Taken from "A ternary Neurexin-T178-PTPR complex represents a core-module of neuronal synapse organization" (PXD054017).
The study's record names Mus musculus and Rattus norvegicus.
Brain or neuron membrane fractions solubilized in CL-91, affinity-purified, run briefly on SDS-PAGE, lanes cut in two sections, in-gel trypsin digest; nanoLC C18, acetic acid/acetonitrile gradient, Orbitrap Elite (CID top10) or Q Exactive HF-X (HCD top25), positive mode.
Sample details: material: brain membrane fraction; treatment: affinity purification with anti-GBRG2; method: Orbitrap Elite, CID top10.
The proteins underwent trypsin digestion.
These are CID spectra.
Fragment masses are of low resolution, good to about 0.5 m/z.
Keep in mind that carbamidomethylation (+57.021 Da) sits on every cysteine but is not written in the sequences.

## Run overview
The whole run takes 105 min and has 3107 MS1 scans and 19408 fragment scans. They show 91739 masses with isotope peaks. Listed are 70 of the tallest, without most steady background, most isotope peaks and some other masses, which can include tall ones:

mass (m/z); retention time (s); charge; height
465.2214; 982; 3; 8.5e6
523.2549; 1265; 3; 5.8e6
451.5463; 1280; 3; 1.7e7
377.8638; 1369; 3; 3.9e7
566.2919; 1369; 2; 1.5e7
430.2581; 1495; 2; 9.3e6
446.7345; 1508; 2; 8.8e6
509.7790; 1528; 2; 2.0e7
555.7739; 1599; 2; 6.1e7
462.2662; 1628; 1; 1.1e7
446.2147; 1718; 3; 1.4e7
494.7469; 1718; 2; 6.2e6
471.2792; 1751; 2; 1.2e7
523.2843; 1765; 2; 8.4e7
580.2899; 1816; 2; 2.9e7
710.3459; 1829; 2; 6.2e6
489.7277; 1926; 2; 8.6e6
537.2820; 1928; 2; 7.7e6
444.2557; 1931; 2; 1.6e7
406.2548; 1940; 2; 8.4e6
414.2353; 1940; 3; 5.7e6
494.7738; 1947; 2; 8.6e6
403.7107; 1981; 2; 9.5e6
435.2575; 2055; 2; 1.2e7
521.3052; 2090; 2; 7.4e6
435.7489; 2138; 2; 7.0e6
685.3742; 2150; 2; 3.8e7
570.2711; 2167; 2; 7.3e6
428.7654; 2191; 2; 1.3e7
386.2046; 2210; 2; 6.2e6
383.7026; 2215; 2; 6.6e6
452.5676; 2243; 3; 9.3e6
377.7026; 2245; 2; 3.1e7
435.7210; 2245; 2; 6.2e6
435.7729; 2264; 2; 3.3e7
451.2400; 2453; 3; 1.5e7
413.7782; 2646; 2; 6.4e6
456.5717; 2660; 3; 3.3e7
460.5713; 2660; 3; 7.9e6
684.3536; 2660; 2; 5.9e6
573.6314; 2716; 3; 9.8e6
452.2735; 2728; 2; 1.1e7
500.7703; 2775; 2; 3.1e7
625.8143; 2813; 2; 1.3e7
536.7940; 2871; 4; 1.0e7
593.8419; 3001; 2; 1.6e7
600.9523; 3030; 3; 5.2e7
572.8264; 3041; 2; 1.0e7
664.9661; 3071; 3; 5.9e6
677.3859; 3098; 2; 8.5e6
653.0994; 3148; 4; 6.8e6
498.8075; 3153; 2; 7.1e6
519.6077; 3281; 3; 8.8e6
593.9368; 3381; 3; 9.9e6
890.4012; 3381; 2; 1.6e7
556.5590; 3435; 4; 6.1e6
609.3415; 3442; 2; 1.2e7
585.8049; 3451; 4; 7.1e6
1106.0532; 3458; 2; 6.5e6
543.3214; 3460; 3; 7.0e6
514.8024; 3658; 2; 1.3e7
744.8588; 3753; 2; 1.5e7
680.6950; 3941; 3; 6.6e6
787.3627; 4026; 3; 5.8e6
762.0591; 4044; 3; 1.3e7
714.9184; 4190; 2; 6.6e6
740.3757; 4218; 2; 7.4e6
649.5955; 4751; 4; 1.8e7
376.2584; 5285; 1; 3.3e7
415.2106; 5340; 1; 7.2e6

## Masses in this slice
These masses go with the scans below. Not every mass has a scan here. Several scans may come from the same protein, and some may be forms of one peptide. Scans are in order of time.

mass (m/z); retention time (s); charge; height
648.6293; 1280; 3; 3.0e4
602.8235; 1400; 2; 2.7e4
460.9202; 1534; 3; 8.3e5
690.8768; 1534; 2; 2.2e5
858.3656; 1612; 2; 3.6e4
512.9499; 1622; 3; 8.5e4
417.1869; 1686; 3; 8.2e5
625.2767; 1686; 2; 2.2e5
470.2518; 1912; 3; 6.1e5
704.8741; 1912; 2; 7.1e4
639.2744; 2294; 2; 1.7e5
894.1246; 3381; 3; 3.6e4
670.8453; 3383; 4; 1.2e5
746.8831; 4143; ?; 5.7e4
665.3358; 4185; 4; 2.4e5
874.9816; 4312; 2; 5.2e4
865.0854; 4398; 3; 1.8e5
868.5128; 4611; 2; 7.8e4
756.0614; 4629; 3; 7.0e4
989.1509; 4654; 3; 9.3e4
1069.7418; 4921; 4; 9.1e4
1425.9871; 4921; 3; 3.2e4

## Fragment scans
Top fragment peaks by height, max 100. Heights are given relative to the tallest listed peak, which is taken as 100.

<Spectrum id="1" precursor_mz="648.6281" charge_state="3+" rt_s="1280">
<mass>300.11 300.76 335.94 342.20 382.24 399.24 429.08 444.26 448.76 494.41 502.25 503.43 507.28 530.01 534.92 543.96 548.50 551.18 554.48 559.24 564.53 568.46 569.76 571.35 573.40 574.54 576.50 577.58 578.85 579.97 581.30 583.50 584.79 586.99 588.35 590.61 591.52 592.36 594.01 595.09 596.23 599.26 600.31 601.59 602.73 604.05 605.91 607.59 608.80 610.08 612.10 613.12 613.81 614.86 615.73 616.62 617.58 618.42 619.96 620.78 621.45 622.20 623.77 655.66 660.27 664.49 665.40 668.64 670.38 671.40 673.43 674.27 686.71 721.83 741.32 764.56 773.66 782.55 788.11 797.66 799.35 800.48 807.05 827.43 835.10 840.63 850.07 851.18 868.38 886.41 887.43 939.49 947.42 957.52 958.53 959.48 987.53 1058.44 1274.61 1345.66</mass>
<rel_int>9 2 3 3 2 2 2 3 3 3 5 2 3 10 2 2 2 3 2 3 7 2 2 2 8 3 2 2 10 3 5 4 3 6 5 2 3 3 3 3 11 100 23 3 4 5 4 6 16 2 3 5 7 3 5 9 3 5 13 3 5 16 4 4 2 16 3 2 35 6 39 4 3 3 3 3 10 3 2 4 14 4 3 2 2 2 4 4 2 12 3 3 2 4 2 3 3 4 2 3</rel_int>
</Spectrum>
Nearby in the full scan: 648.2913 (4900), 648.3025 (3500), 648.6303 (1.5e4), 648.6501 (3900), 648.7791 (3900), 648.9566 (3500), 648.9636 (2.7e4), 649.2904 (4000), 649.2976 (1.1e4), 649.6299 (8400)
Assignments: {"300.11": "y6^2", "382.24": "b4-NH3", "399.24": "b4", "502.25": "y5", "503.43": "y5 iso1", "530.01": "b10^2", "559.24": "y11^2", "573.40": "b11^2", "581.30": "y6-H2O", "599.26": "y6", "600.31": "y6 iso1", "602.73": "y12^2", "660.27": "y13^2", "664.49": "b13-H2O^2", "670.38": "y7", "671.40": "y7 iso1", "673.43": "b13^2", "721.83": "b14^2", "773.66": "y15^2", "799.35": "y8", "800.48": "y8 iso1", "827.43": "b8", "886.41": "y9", "887.43": "y9 iso1", "957.52": "y10", "958.53": "y10 iso1", "1058.44": "b10", "1274.61": "b12"}
Assignment: VKGNPEDSCASEAPGNSPK
Assignment confidence: very high
Not ruled out: none close

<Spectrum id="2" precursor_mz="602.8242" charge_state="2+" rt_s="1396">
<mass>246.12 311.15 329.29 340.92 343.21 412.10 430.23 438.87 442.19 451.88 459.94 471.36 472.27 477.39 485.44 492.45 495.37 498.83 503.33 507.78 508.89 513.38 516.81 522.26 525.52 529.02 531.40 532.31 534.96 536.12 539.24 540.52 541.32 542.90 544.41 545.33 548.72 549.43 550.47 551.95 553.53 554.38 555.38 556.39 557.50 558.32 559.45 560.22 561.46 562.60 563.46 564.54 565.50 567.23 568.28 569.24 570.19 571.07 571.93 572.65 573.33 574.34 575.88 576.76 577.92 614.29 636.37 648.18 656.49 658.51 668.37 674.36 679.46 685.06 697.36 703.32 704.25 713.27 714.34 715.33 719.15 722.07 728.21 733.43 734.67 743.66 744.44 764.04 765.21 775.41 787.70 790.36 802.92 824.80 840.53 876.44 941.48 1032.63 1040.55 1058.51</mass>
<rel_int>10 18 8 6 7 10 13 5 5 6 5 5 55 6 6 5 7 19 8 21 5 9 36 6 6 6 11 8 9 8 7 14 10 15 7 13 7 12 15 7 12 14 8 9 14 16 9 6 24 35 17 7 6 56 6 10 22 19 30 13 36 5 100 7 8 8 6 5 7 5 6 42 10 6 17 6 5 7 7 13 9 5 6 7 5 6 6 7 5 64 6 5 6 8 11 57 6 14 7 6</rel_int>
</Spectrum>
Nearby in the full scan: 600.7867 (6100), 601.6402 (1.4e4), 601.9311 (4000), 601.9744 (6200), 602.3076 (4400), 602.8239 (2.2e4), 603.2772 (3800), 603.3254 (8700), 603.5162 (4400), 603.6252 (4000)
Assignments: {"246.12": "y2", "311.15": "b3-H2O", "430.23": "b4", "472.27": "y4", "503.33": "a5", "516.81": "y9^2", "531.40": "b5", "567.23": "y10^2", "573.33": "y5", "574.34": "y5 iso1", "614.29": "b6-H2O", "674.36": "y6", "715.33": "b7-H2O", "733.43": "b7", "775.41": "y7", "876.44": "y8", "941.48": "b9-H2O", "1032.63": "y9", "1040.55": "b10-H2O", "1058.51": "b10"}
Assignment: ATK(fo)TTTTPEVK
Assignment confidence: high
Not ruled out: none close

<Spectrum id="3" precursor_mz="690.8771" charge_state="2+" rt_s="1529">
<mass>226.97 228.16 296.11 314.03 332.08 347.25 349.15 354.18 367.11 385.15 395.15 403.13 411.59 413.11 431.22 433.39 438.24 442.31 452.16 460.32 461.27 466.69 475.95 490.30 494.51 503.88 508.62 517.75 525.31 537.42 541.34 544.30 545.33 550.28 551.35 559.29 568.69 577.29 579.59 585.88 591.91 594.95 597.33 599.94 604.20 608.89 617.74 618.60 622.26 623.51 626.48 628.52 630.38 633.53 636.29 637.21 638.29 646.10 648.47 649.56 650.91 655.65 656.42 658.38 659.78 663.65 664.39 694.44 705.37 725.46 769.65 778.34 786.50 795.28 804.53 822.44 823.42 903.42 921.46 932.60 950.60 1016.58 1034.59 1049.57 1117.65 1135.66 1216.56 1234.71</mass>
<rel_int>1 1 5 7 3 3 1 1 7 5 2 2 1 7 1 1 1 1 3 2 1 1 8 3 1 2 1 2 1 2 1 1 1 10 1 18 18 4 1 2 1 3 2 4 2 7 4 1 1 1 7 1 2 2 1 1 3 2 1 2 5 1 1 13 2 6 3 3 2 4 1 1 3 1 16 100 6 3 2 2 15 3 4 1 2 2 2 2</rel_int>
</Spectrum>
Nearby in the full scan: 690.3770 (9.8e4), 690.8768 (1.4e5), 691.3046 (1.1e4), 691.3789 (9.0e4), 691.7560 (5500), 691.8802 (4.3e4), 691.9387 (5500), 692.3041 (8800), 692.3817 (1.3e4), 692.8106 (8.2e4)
Assignments: {"314.03": "b3-H2O", "332.08": "b3", "347.25": "y3", "403.13": "a4", "413.11": "b4-H2O", "460.32": "y4", "475.95": "y9^2", "559.29": "b5", "568.69": "y11^2 or b11^2", "597.33": "y5", "626.48": "y12^2", "638.29": "b6-H2O", "725.46": "y7", "804.53": "y8-H2O", "822.44": "y8", "823.42": "y8 iso1", "903.42": "b9-H2O", "932.60": "y9-H2O", "950.60": "y9", "1016.58": "b10-H2O", "1034.59": "b10", "1117.65": "b11-H2O", "1135.66": "b11", "1216.56": "b12-H2O"}
Assignment: EDSVKPGAHLTVK
Assignment confidence: very high
Not ruled out: none close

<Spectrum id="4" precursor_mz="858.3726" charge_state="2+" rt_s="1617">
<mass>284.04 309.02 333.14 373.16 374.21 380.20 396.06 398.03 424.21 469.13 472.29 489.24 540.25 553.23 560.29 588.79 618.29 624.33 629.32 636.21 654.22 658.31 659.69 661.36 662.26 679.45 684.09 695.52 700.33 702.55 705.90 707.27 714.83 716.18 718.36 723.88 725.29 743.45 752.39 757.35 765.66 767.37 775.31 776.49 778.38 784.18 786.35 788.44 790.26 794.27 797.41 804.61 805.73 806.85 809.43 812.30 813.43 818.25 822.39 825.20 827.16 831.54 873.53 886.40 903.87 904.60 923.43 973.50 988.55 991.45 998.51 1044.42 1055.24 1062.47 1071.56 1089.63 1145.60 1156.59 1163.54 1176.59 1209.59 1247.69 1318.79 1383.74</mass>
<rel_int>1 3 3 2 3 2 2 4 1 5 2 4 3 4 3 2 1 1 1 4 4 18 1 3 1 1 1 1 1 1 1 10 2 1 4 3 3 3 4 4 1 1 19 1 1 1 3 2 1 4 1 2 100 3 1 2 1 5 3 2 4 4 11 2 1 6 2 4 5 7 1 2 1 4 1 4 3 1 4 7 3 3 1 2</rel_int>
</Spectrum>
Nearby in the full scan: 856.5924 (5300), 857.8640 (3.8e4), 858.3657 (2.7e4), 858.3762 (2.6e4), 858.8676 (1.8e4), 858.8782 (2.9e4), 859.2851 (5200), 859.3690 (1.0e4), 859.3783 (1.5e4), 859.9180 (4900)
Assignments: {"374.21": "y3", "472.29": "y4-NH3", "489.24": "y4", "553.23": "b6", "560.29": "y5", "636.21": "b7-H2O", "654.22": "b7", "661.36": "y6", "662.26": "y6 iso1", "707.27": "b8-H2O", "718.36": "y7", "723.88": "y15^2", "725.29": "b8", "752.39": "y16^2", "757.35": "y8-H2O", "775.31": "y8", "776.49": "y8 iso1", "812.30": "b9", "813.43": "b9 iso1", "923.43": "b10-H2O", "973.50": "y10-H2O", "991.45": "y10", "1062.47": "y11", "1145.60": "y12-H2O", "1163.54": "y12", "1209.59": "b14-H2O"}
Assignment: (pyro)-QTGPGETASEGGTADQAR
Assignment confidence: very high
Not ruled out: none close

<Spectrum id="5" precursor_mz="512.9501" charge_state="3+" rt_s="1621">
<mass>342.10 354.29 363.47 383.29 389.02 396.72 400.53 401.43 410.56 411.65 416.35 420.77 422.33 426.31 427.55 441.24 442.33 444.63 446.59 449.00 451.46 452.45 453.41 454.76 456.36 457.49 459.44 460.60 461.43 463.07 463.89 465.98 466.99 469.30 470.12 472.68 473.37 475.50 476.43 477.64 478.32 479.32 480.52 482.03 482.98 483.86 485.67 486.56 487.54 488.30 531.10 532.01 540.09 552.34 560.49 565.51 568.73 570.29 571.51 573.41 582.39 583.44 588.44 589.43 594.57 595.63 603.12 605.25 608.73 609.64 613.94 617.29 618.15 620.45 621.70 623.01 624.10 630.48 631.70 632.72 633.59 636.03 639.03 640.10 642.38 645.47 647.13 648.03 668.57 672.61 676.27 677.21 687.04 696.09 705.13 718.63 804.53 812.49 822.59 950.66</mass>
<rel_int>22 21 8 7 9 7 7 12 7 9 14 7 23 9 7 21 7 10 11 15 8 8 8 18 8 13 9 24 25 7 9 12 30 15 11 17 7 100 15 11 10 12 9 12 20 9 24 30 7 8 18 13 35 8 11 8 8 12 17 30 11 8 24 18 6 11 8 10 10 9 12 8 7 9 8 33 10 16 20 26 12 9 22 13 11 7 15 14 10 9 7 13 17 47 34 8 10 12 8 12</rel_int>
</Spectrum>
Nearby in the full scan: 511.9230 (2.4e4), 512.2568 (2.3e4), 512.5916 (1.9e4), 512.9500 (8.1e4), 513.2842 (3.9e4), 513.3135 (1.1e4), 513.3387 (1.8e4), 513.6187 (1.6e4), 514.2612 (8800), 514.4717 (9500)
Assignments: {"363.47": "y6^2", "475.50": "b9^2 or y4", "540.09": "y10^2", "573.41": "b11-H2O^2", "582.39": "b11^2", "588.44": "y5", "623.01": "b12-H2O^2", "696.09": "b13^2", "812.49": "b8", "950.66": "y9"}
Assignment: (fo)-EDSVKPGAHLTVKK
Assignment confidence: moderate
Not ruled out: EDS(fo)VKPGAHLTVKK, very low

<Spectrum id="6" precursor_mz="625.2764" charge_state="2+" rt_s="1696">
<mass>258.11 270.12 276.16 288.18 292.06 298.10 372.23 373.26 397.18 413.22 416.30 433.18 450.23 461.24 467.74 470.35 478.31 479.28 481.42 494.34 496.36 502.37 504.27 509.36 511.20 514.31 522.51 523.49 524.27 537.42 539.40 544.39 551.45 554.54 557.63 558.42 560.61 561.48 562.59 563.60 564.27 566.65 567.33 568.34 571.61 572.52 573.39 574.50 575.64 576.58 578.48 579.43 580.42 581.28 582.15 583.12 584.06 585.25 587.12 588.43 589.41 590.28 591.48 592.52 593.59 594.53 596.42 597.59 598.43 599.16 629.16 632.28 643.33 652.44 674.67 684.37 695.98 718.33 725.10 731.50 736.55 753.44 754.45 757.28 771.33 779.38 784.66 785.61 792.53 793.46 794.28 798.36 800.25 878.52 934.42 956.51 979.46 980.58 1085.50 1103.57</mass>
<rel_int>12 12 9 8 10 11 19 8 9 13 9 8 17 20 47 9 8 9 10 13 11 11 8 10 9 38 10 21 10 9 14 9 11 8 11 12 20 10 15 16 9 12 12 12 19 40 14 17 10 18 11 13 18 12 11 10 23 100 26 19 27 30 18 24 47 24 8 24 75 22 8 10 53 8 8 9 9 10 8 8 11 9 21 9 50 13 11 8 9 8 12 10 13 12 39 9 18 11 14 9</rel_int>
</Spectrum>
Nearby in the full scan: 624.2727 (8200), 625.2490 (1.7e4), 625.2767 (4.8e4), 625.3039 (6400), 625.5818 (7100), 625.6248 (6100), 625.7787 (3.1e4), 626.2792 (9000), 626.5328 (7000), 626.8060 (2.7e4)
Assignments: {"276.16": "y2", "288.18": "a2", "298.10": "b2-H2O", "413.22": "y3", "461.24": "b3-H2O", "467.74": "y7^2", "479.28": "b3", "514.31": "y4", "590.28": "b4-NH3", "643.33": "y5", "718.33": "b5-H2O", "771.33": "y6", "934.42": "y7", "1085.50": "b8-H2O", "1103.57": "b8 or y8-NH3"}
Assignment: EWYQETHEK
Assignment confidence: very high
Not ruled out: none close

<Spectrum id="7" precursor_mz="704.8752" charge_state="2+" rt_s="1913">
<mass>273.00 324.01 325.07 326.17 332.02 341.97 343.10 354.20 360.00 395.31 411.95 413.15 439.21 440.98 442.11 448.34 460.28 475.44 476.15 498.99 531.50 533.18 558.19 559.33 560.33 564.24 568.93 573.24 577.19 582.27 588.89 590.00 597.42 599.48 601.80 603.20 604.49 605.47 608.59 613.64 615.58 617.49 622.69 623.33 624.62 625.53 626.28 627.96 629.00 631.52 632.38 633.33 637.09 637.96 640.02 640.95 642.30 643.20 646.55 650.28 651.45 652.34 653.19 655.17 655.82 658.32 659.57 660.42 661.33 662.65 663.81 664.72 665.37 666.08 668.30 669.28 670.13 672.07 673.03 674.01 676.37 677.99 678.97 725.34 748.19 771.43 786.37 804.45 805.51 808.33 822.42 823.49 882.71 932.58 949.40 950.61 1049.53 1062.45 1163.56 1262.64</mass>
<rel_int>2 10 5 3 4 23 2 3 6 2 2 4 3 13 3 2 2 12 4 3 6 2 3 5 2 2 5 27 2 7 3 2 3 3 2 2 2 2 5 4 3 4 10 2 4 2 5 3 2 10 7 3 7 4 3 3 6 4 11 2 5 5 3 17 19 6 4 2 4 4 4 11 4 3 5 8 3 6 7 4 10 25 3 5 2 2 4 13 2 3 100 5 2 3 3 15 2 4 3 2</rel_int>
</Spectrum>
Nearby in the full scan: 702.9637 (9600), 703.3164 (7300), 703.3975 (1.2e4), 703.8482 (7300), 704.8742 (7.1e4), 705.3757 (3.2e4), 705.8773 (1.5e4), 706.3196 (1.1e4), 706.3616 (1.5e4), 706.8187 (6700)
Compared with scan 3, this peptide measures about 28.00 Da heavier. Shared peaks include scan 3's y4, y5, y7, y8 and y9. Moved by the same mass: that scan's b3 to 360.00, b10 to 1062.45, b11 to 1163.56.
Assignments: {"273.00": "b2", "332.02": "a3", "341.97": "b3-H2O", "360.00": "b3", "440.98": "b4-H2O", "442.11": "b4-H2O iso1", "460.28": "y4", "475.44": "b9^2", "597.42": "y5", "668.30": "y6", "725.34": "y7", "804.45": "y8-H2O", "822.42": "y8", "823.49": "y8 iso1", "949.40": "b9", "950.61": "y9", "1049.53": "y10", "1062.45": "b10", "1163.56": "b11", "1262.64": "b12"}
Assignment: (fo)-EDSVKPGAHLTVK
Assignment confidence: high
Not ruled out: none close

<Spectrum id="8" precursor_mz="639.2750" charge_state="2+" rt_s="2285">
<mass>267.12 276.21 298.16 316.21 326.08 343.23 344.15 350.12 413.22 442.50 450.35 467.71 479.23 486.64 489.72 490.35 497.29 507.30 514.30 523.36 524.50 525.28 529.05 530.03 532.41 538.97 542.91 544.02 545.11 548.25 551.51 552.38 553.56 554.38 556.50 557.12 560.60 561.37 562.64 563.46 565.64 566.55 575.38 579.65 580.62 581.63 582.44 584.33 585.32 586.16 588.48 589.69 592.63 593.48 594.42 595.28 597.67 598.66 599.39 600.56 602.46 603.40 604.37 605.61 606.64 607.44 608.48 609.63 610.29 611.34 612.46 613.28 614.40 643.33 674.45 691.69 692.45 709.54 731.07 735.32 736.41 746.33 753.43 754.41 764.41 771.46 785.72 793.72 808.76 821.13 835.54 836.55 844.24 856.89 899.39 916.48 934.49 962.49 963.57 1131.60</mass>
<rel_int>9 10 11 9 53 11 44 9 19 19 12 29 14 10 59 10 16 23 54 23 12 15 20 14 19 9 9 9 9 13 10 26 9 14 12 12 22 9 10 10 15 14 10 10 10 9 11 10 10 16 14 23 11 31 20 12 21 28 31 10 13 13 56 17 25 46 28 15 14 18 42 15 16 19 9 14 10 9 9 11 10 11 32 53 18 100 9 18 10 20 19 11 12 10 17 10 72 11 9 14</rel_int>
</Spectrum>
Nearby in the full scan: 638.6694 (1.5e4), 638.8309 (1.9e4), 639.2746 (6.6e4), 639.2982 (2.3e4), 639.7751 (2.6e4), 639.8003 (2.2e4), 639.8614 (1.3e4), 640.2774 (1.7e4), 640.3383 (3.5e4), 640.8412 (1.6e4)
Compared with scan 6, the neutral mass is about 28.00 Da heavier. The peaks in common include scan 6's y2, y3, y4, y5, y6 and y7. Shifted by that mass: that scan's b3 to 507.30.
Assignments: {"276.21": "y2", "316.21": "a2", "326.08": "b2-H2O", "344.15": "b2", "413.22": "y3", "479.23": "a3", "497.29": "y4-NH3", "507.30": "b3", "514.30": "y4", "643.33": "y5", "746.33": "b5-H2O", "754.41": "y6-NH3", "764.41": "b5", "771.46": "y6", "916.48": "y7-H2O", "934.49": "y7"}
Assignment: (fo)-EWYQETHEK
Assignment confidence: high
Not ruled out: none close

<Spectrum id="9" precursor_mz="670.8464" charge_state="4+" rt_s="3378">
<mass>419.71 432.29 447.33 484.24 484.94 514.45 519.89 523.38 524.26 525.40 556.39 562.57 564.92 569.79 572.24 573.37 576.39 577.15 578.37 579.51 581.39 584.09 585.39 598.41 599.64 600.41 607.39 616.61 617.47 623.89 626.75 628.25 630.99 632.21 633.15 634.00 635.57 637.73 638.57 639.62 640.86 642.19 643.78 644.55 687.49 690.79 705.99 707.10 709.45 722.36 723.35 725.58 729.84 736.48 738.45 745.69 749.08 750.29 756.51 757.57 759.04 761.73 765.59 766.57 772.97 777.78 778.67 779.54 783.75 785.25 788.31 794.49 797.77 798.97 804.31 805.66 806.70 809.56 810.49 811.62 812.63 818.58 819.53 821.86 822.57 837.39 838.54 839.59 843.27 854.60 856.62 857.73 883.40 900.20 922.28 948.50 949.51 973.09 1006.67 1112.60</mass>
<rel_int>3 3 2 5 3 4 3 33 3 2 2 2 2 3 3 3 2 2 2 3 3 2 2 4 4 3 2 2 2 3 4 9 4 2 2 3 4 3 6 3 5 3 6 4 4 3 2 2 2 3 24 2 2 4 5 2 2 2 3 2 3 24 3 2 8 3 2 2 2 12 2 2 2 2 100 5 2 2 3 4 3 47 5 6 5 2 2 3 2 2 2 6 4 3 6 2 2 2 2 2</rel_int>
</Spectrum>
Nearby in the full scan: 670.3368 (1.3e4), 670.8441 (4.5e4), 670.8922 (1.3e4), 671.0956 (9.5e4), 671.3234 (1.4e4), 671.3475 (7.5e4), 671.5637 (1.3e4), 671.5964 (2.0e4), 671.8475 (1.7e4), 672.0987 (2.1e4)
Assignments: {"523.38": "y9^2", "736.48": "y6", "785.25": "y22^3", "804.31": "y23^3", "818.58": "b17^2"}
Assignment: RGGGVGADPAEALRPACPPDYTLALR
Assignment confidence: very high
Not ruled out: none close

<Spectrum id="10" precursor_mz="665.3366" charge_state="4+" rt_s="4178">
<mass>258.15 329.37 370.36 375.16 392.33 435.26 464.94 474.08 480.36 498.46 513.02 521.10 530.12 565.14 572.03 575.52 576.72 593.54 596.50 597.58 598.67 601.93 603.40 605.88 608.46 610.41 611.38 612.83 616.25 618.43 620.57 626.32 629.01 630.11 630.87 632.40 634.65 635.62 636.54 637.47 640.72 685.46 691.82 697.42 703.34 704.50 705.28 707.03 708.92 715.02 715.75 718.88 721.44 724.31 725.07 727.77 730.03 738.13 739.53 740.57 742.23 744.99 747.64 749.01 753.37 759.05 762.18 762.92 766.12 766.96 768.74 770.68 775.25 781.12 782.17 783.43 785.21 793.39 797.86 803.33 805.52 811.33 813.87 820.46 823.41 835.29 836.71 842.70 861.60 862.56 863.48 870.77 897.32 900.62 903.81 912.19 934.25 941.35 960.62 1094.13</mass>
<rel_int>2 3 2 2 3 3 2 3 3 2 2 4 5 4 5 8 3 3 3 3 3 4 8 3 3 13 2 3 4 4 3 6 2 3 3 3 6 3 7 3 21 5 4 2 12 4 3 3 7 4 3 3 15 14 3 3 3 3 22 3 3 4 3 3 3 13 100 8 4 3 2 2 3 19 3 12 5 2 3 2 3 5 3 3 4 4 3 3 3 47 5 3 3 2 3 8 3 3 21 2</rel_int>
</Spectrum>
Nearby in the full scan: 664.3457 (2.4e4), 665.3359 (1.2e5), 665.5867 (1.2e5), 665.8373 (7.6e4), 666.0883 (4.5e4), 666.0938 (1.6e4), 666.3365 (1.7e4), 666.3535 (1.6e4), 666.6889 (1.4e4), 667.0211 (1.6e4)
Assignments: {"375.16": "b4", "435.26": "y4", "610.41": "y10^2", "626.32": "b7", "640.72": "y16^3", "721.44": "b8-H2O", "724.31": "y12^2", "739.53": "b8", "740.57": "b8 iso1", "762.18": "y20^3", "781.12": "y13^2", "783.43": "y7", "862.56": "y14^2", "912.19": "y15^2", "960.62": "y16^2"}
Assignment: SSTVPPGLPVYLDLCYIPNHSNSK
Assignment confidence: very high
Not ruled out: none close

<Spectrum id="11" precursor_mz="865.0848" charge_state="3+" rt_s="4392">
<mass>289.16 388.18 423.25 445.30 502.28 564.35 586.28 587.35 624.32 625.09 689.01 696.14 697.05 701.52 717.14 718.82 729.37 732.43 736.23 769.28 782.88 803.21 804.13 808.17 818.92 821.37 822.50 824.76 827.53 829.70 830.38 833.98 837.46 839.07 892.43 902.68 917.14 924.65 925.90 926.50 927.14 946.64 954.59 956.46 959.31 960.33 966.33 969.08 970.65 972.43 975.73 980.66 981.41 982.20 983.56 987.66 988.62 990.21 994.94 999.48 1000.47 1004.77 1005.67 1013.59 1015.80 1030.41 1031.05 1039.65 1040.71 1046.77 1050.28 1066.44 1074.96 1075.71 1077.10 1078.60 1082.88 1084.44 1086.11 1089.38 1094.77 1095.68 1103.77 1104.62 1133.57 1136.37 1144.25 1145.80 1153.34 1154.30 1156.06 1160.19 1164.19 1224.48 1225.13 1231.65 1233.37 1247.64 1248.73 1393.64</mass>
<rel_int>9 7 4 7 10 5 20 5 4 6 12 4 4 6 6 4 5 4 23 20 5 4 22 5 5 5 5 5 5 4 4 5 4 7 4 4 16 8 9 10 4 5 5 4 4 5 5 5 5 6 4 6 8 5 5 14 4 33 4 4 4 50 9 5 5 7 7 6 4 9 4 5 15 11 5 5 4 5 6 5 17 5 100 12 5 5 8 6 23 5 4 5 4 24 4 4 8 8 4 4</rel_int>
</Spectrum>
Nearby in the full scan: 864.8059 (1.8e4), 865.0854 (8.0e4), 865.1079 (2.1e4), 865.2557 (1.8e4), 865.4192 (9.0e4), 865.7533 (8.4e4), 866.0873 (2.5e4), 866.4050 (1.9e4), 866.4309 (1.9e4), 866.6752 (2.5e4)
Assignments: {"289.16": "b2", "388.18": "b3", "423.25": "y3", "445.30": "b4", "502.28": "b5", "586.28": "y4", "689.01": "y10^2", "736.23": "y18^3", "769.28": "y19^3", "804.13": "y12^2", "917.14": "y14-H2O^2", "925.90": "y14^2", "987.66": "b9", "988.62": "b9 iso1", "990.21": "y15^2", "1004.77": "b17^2", "1046.77": "y16^2", "1074.96": "y17^2", "1086.11": "b18^2", "1103.77": "y18^2", "1153.34": "y19^2", "1224.48": "b20^2", "1247.64": "y9", "1248.73": "y9 iso1"}
Assignment: (fo)-IFVGGIKEDTEEYNLRDYFEK
Assignment confidence: high
Not ruled out: none close

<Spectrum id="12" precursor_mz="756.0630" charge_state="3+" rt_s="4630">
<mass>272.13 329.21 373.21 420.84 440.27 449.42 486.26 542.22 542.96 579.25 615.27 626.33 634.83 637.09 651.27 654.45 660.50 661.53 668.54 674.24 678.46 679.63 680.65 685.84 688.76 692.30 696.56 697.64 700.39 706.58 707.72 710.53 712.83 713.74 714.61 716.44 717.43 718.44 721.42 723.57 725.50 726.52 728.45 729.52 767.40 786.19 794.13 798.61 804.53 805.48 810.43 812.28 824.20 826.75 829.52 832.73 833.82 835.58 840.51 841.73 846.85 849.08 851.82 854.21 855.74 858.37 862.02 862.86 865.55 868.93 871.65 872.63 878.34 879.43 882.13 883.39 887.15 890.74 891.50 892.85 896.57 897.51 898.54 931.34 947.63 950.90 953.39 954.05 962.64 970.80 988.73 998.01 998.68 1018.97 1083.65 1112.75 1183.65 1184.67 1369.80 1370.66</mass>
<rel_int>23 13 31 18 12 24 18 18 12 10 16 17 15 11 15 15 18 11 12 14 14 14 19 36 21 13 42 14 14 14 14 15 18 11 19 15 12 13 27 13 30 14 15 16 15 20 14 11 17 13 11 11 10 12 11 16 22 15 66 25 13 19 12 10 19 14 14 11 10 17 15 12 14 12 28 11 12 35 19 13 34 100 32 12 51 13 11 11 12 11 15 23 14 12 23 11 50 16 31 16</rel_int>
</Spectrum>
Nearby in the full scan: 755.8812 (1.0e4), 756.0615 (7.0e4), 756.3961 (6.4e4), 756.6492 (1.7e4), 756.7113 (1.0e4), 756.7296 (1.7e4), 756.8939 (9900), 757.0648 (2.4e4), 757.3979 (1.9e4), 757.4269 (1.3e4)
Assignments: {"272.13": "y2", "373.21": "y3", "486.26": "y4", "678.46": "b6-H2O", "685.84": "y12^2", "696.56": "b6", "697.64": "b6 iso1", "786.19": "y14^2", "826.75": "b15^2", "840.51": "y7", "890.74": "b16^2 or y16-NH3^2", "896.57": "b8", "897.51": "y8", "898.54": "y8 iso1", "947.63": "b17^2", "998.01": "b18^2", "1083.65": "y9", "1183.65": "b11", "1184.67": "b11 iso1", "1369.80": "b12"}
Assignment: LLDQLLAESEAWGPQELTPR
Assignment confidence: very high
Not ruled out: none close

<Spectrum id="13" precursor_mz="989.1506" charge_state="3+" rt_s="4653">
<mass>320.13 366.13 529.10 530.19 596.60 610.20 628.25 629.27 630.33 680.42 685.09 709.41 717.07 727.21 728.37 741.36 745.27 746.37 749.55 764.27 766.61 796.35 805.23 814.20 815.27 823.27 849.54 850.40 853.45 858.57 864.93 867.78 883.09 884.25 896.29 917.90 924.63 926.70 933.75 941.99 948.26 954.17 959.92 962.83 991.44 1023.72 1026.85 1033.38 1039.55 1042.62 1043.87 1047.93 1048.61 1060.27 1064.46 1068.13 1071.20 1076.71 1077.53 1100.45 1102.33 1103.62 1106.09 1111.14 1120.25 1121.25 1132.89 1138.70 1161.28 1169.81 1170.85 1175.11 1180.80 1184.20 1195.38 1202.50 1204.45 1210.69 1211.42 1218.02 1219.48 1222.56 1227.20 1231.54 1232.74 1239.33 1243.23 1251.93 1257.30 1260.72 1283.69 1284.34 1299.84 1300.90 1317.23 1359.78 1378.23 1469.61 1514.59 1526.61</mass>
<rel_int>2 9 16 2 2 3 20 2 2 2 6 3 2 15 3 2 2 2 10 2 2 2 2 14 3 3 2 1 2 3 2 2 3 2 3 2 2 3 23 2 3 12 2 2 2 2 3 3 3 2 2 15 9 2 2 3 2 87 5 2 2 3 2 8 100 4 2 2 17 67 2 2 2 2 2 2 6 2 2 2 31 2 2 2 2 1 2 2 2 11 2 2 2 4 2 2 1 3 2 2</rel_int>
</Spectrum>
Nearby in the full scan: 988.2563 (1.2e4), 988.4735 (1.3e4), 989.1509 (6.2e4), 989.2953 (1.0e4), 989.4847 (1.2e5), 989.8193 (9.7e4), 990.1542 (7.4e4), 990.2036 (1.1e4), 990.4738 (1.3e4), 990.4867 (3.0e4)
Assignments: {"366.13": "b3", "529.10": "b4", "530.19": "b4 iso1", "610.20": "b5-H2O", "628.25": "b5", "629.27": "b5 iso1", "630.33": "y6", "727.21": "b6", "745.27": "y7", "749.55": "y14^2", "796.35": "b7-H2O", "814.20": "b7 or y15^2", "849.54": "y16^2", "858.57": "y8", "933.75": "y18^2", "1047.93": "y20^2", "1076.71": "y21^2", "1100.45": "b10", "1111.14": "b21^2 or y22-H2O^2", "1120.25": "y22^2", "1169.81": "y23^2", "1219.48": "y24^2", "1260.72": "b24^2"}
Assignment: (fo)-SSYYVVSGNDPAAEEPSRAVLDALLEGK
Assignment confidence: high
Not ruled out: none close

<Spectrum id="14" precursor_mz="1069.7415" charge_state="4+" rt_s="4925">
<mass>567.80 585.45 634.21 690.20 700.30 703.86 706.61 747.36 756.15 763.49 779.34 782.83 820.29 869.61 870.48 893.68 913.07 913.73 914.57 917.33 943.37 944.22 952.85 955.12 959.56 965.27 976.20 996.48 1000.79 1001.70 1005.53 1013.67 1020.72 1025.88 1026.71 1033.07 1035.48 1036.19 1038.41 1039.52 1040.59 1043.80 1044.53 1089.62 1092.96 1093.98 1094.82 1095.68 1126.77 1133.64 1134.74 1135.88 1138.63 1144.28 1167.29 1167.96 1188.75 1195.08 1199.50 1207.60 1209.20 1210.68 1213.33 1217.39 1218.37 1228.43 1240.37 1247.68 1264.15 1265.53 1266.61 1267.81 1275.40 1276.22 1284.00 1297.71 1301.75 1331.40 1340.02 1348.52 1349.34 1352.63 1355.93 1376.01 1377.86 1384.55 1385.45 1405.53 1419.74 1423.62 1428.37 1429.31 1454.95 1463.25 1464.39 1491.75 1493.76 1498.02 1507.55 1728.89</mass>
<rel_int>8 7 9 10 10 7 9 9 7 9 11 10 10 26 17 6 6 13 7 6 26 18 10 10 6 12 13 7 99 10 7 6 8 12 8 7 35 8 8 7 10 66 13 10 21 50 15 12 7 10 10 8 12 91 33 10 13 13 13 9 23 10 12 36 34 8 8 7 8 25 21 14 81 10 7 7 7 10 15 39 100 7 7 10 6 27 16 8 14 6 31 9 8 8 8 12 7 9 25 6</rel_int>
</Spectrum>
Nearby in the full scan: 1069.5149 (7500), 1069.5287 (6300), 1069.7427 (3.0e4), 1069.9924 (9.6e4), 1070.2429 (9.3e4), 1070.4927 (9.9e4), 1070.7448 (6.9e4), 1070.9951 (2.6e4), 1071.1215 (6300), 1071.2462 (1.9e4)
Assignments: {"869.61": "y15^2", "1043.80": "y18^2", "1092.96": "y19^2", "1133.64": "y10", "1167.29": "y32^3", "1217.39": "y21^2", "1265.53": "b12", "1266.61": "b12 iso1", "1348.52": "y23^2", "1352.63": "b13", "1405.53": "b14-H2O", "1423.62": "b14", "1728.89": "b17"}
Assignment: FVEDSAESEDGVSASAFDFTVSNFVDNLYGYPEGKDVLR
Assignment confidence: high
Not ruled out: none close

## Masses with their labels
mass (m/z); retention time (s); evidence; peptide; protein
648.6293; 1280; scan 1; VKGNPEDSCASEAPGNSPK; Cys1
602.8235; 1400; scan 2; ATK(fo)TTTTPEVK; Map1b
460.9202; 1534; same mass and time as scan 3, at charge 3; EDSVKPGAHLTVK; Hnrnpa3
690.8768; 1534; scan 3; EDSVKPGAHLTVK; Hnrnpa3
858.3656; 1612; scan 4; (pyro)-QTGPGETASEGGTADQAR; Cys1
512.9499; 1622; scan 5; (fo)-EDSVKPGAHLTVKK (site uncertain); Hnrnpa3
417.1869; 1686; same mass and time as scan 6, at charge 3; EWYQETHEK; Map1b
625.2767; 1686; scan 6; EWYQETHEK; Map1b
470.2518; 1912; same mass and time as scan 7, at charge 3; (fo)-EDSVKPGAHLTVK; Hnrnpa3
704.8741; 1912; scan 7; (fo)-EDSVKPGAHLTVK; Hnrnpa3
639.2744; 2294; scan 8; (fo)-EWYQETHEK; Map1b
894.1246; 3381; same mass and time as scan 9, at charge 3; RGGGVGADPAEALRPACPPDYTLALR; Nlgn2
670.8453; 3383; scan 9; RGGGVGADPAEALRPACPPDYTLALR; Nlgn2
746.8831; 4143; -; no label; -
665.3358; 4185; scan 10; SSTVPPGLPVYLDLCYIPNHSNSK; Map1b
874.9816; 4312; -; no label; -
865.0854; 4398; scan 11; (fo)-IFVGGIKEDTEEYNLRDYFEK; Hnrnpa3
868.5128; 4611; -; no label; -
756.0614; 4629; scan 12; LLDQLLAESEAWGPQELTPR; Cys1
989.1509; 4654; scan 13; (fo)-SSYYVVSGNDPAAEEPSRAVLDALLEGK; Map1b
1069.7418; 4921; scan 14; FVEDSAESEDGVSASAFDFTVSNFVDNLYGYPEGKDVLR; Nlgn2
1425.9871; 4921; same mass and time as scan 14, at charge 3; FVEDSAESEDGVSASAFDFTVSNFVDNLYGYPEGKDVLR; Nlgn2

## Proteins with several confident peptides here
- Scans 1, 4 and 12: 3 peptides of Cystin 1 (Cys1, A0A0R4J216). These scans cover residues 22-39, 66-85 and 100-118 of its 145 residues.
- Scans 2, 6, 8, 10 and 13: 4 peptides of Microtubule-associated protein 1B (Map1b, P14873). These scans cover residues 2295-2305, 2343-2366, 2378-2405 and 2427-2435 of its 2464 residues.
- Scans 3, 5, 7 and 11: 3 peptides of Heterogeneous nuclear ribonucleoprotein A3 (Hnrnpa3, Q8BG05). These scans cover residues 114-148 of its 379 residues.
- Scans 9 and 14: 2 peptides of Neuroligin-2 (Nlgn2, Q69ZK9). These scans cover residues 390-428 and 750-775 of its 836 residues.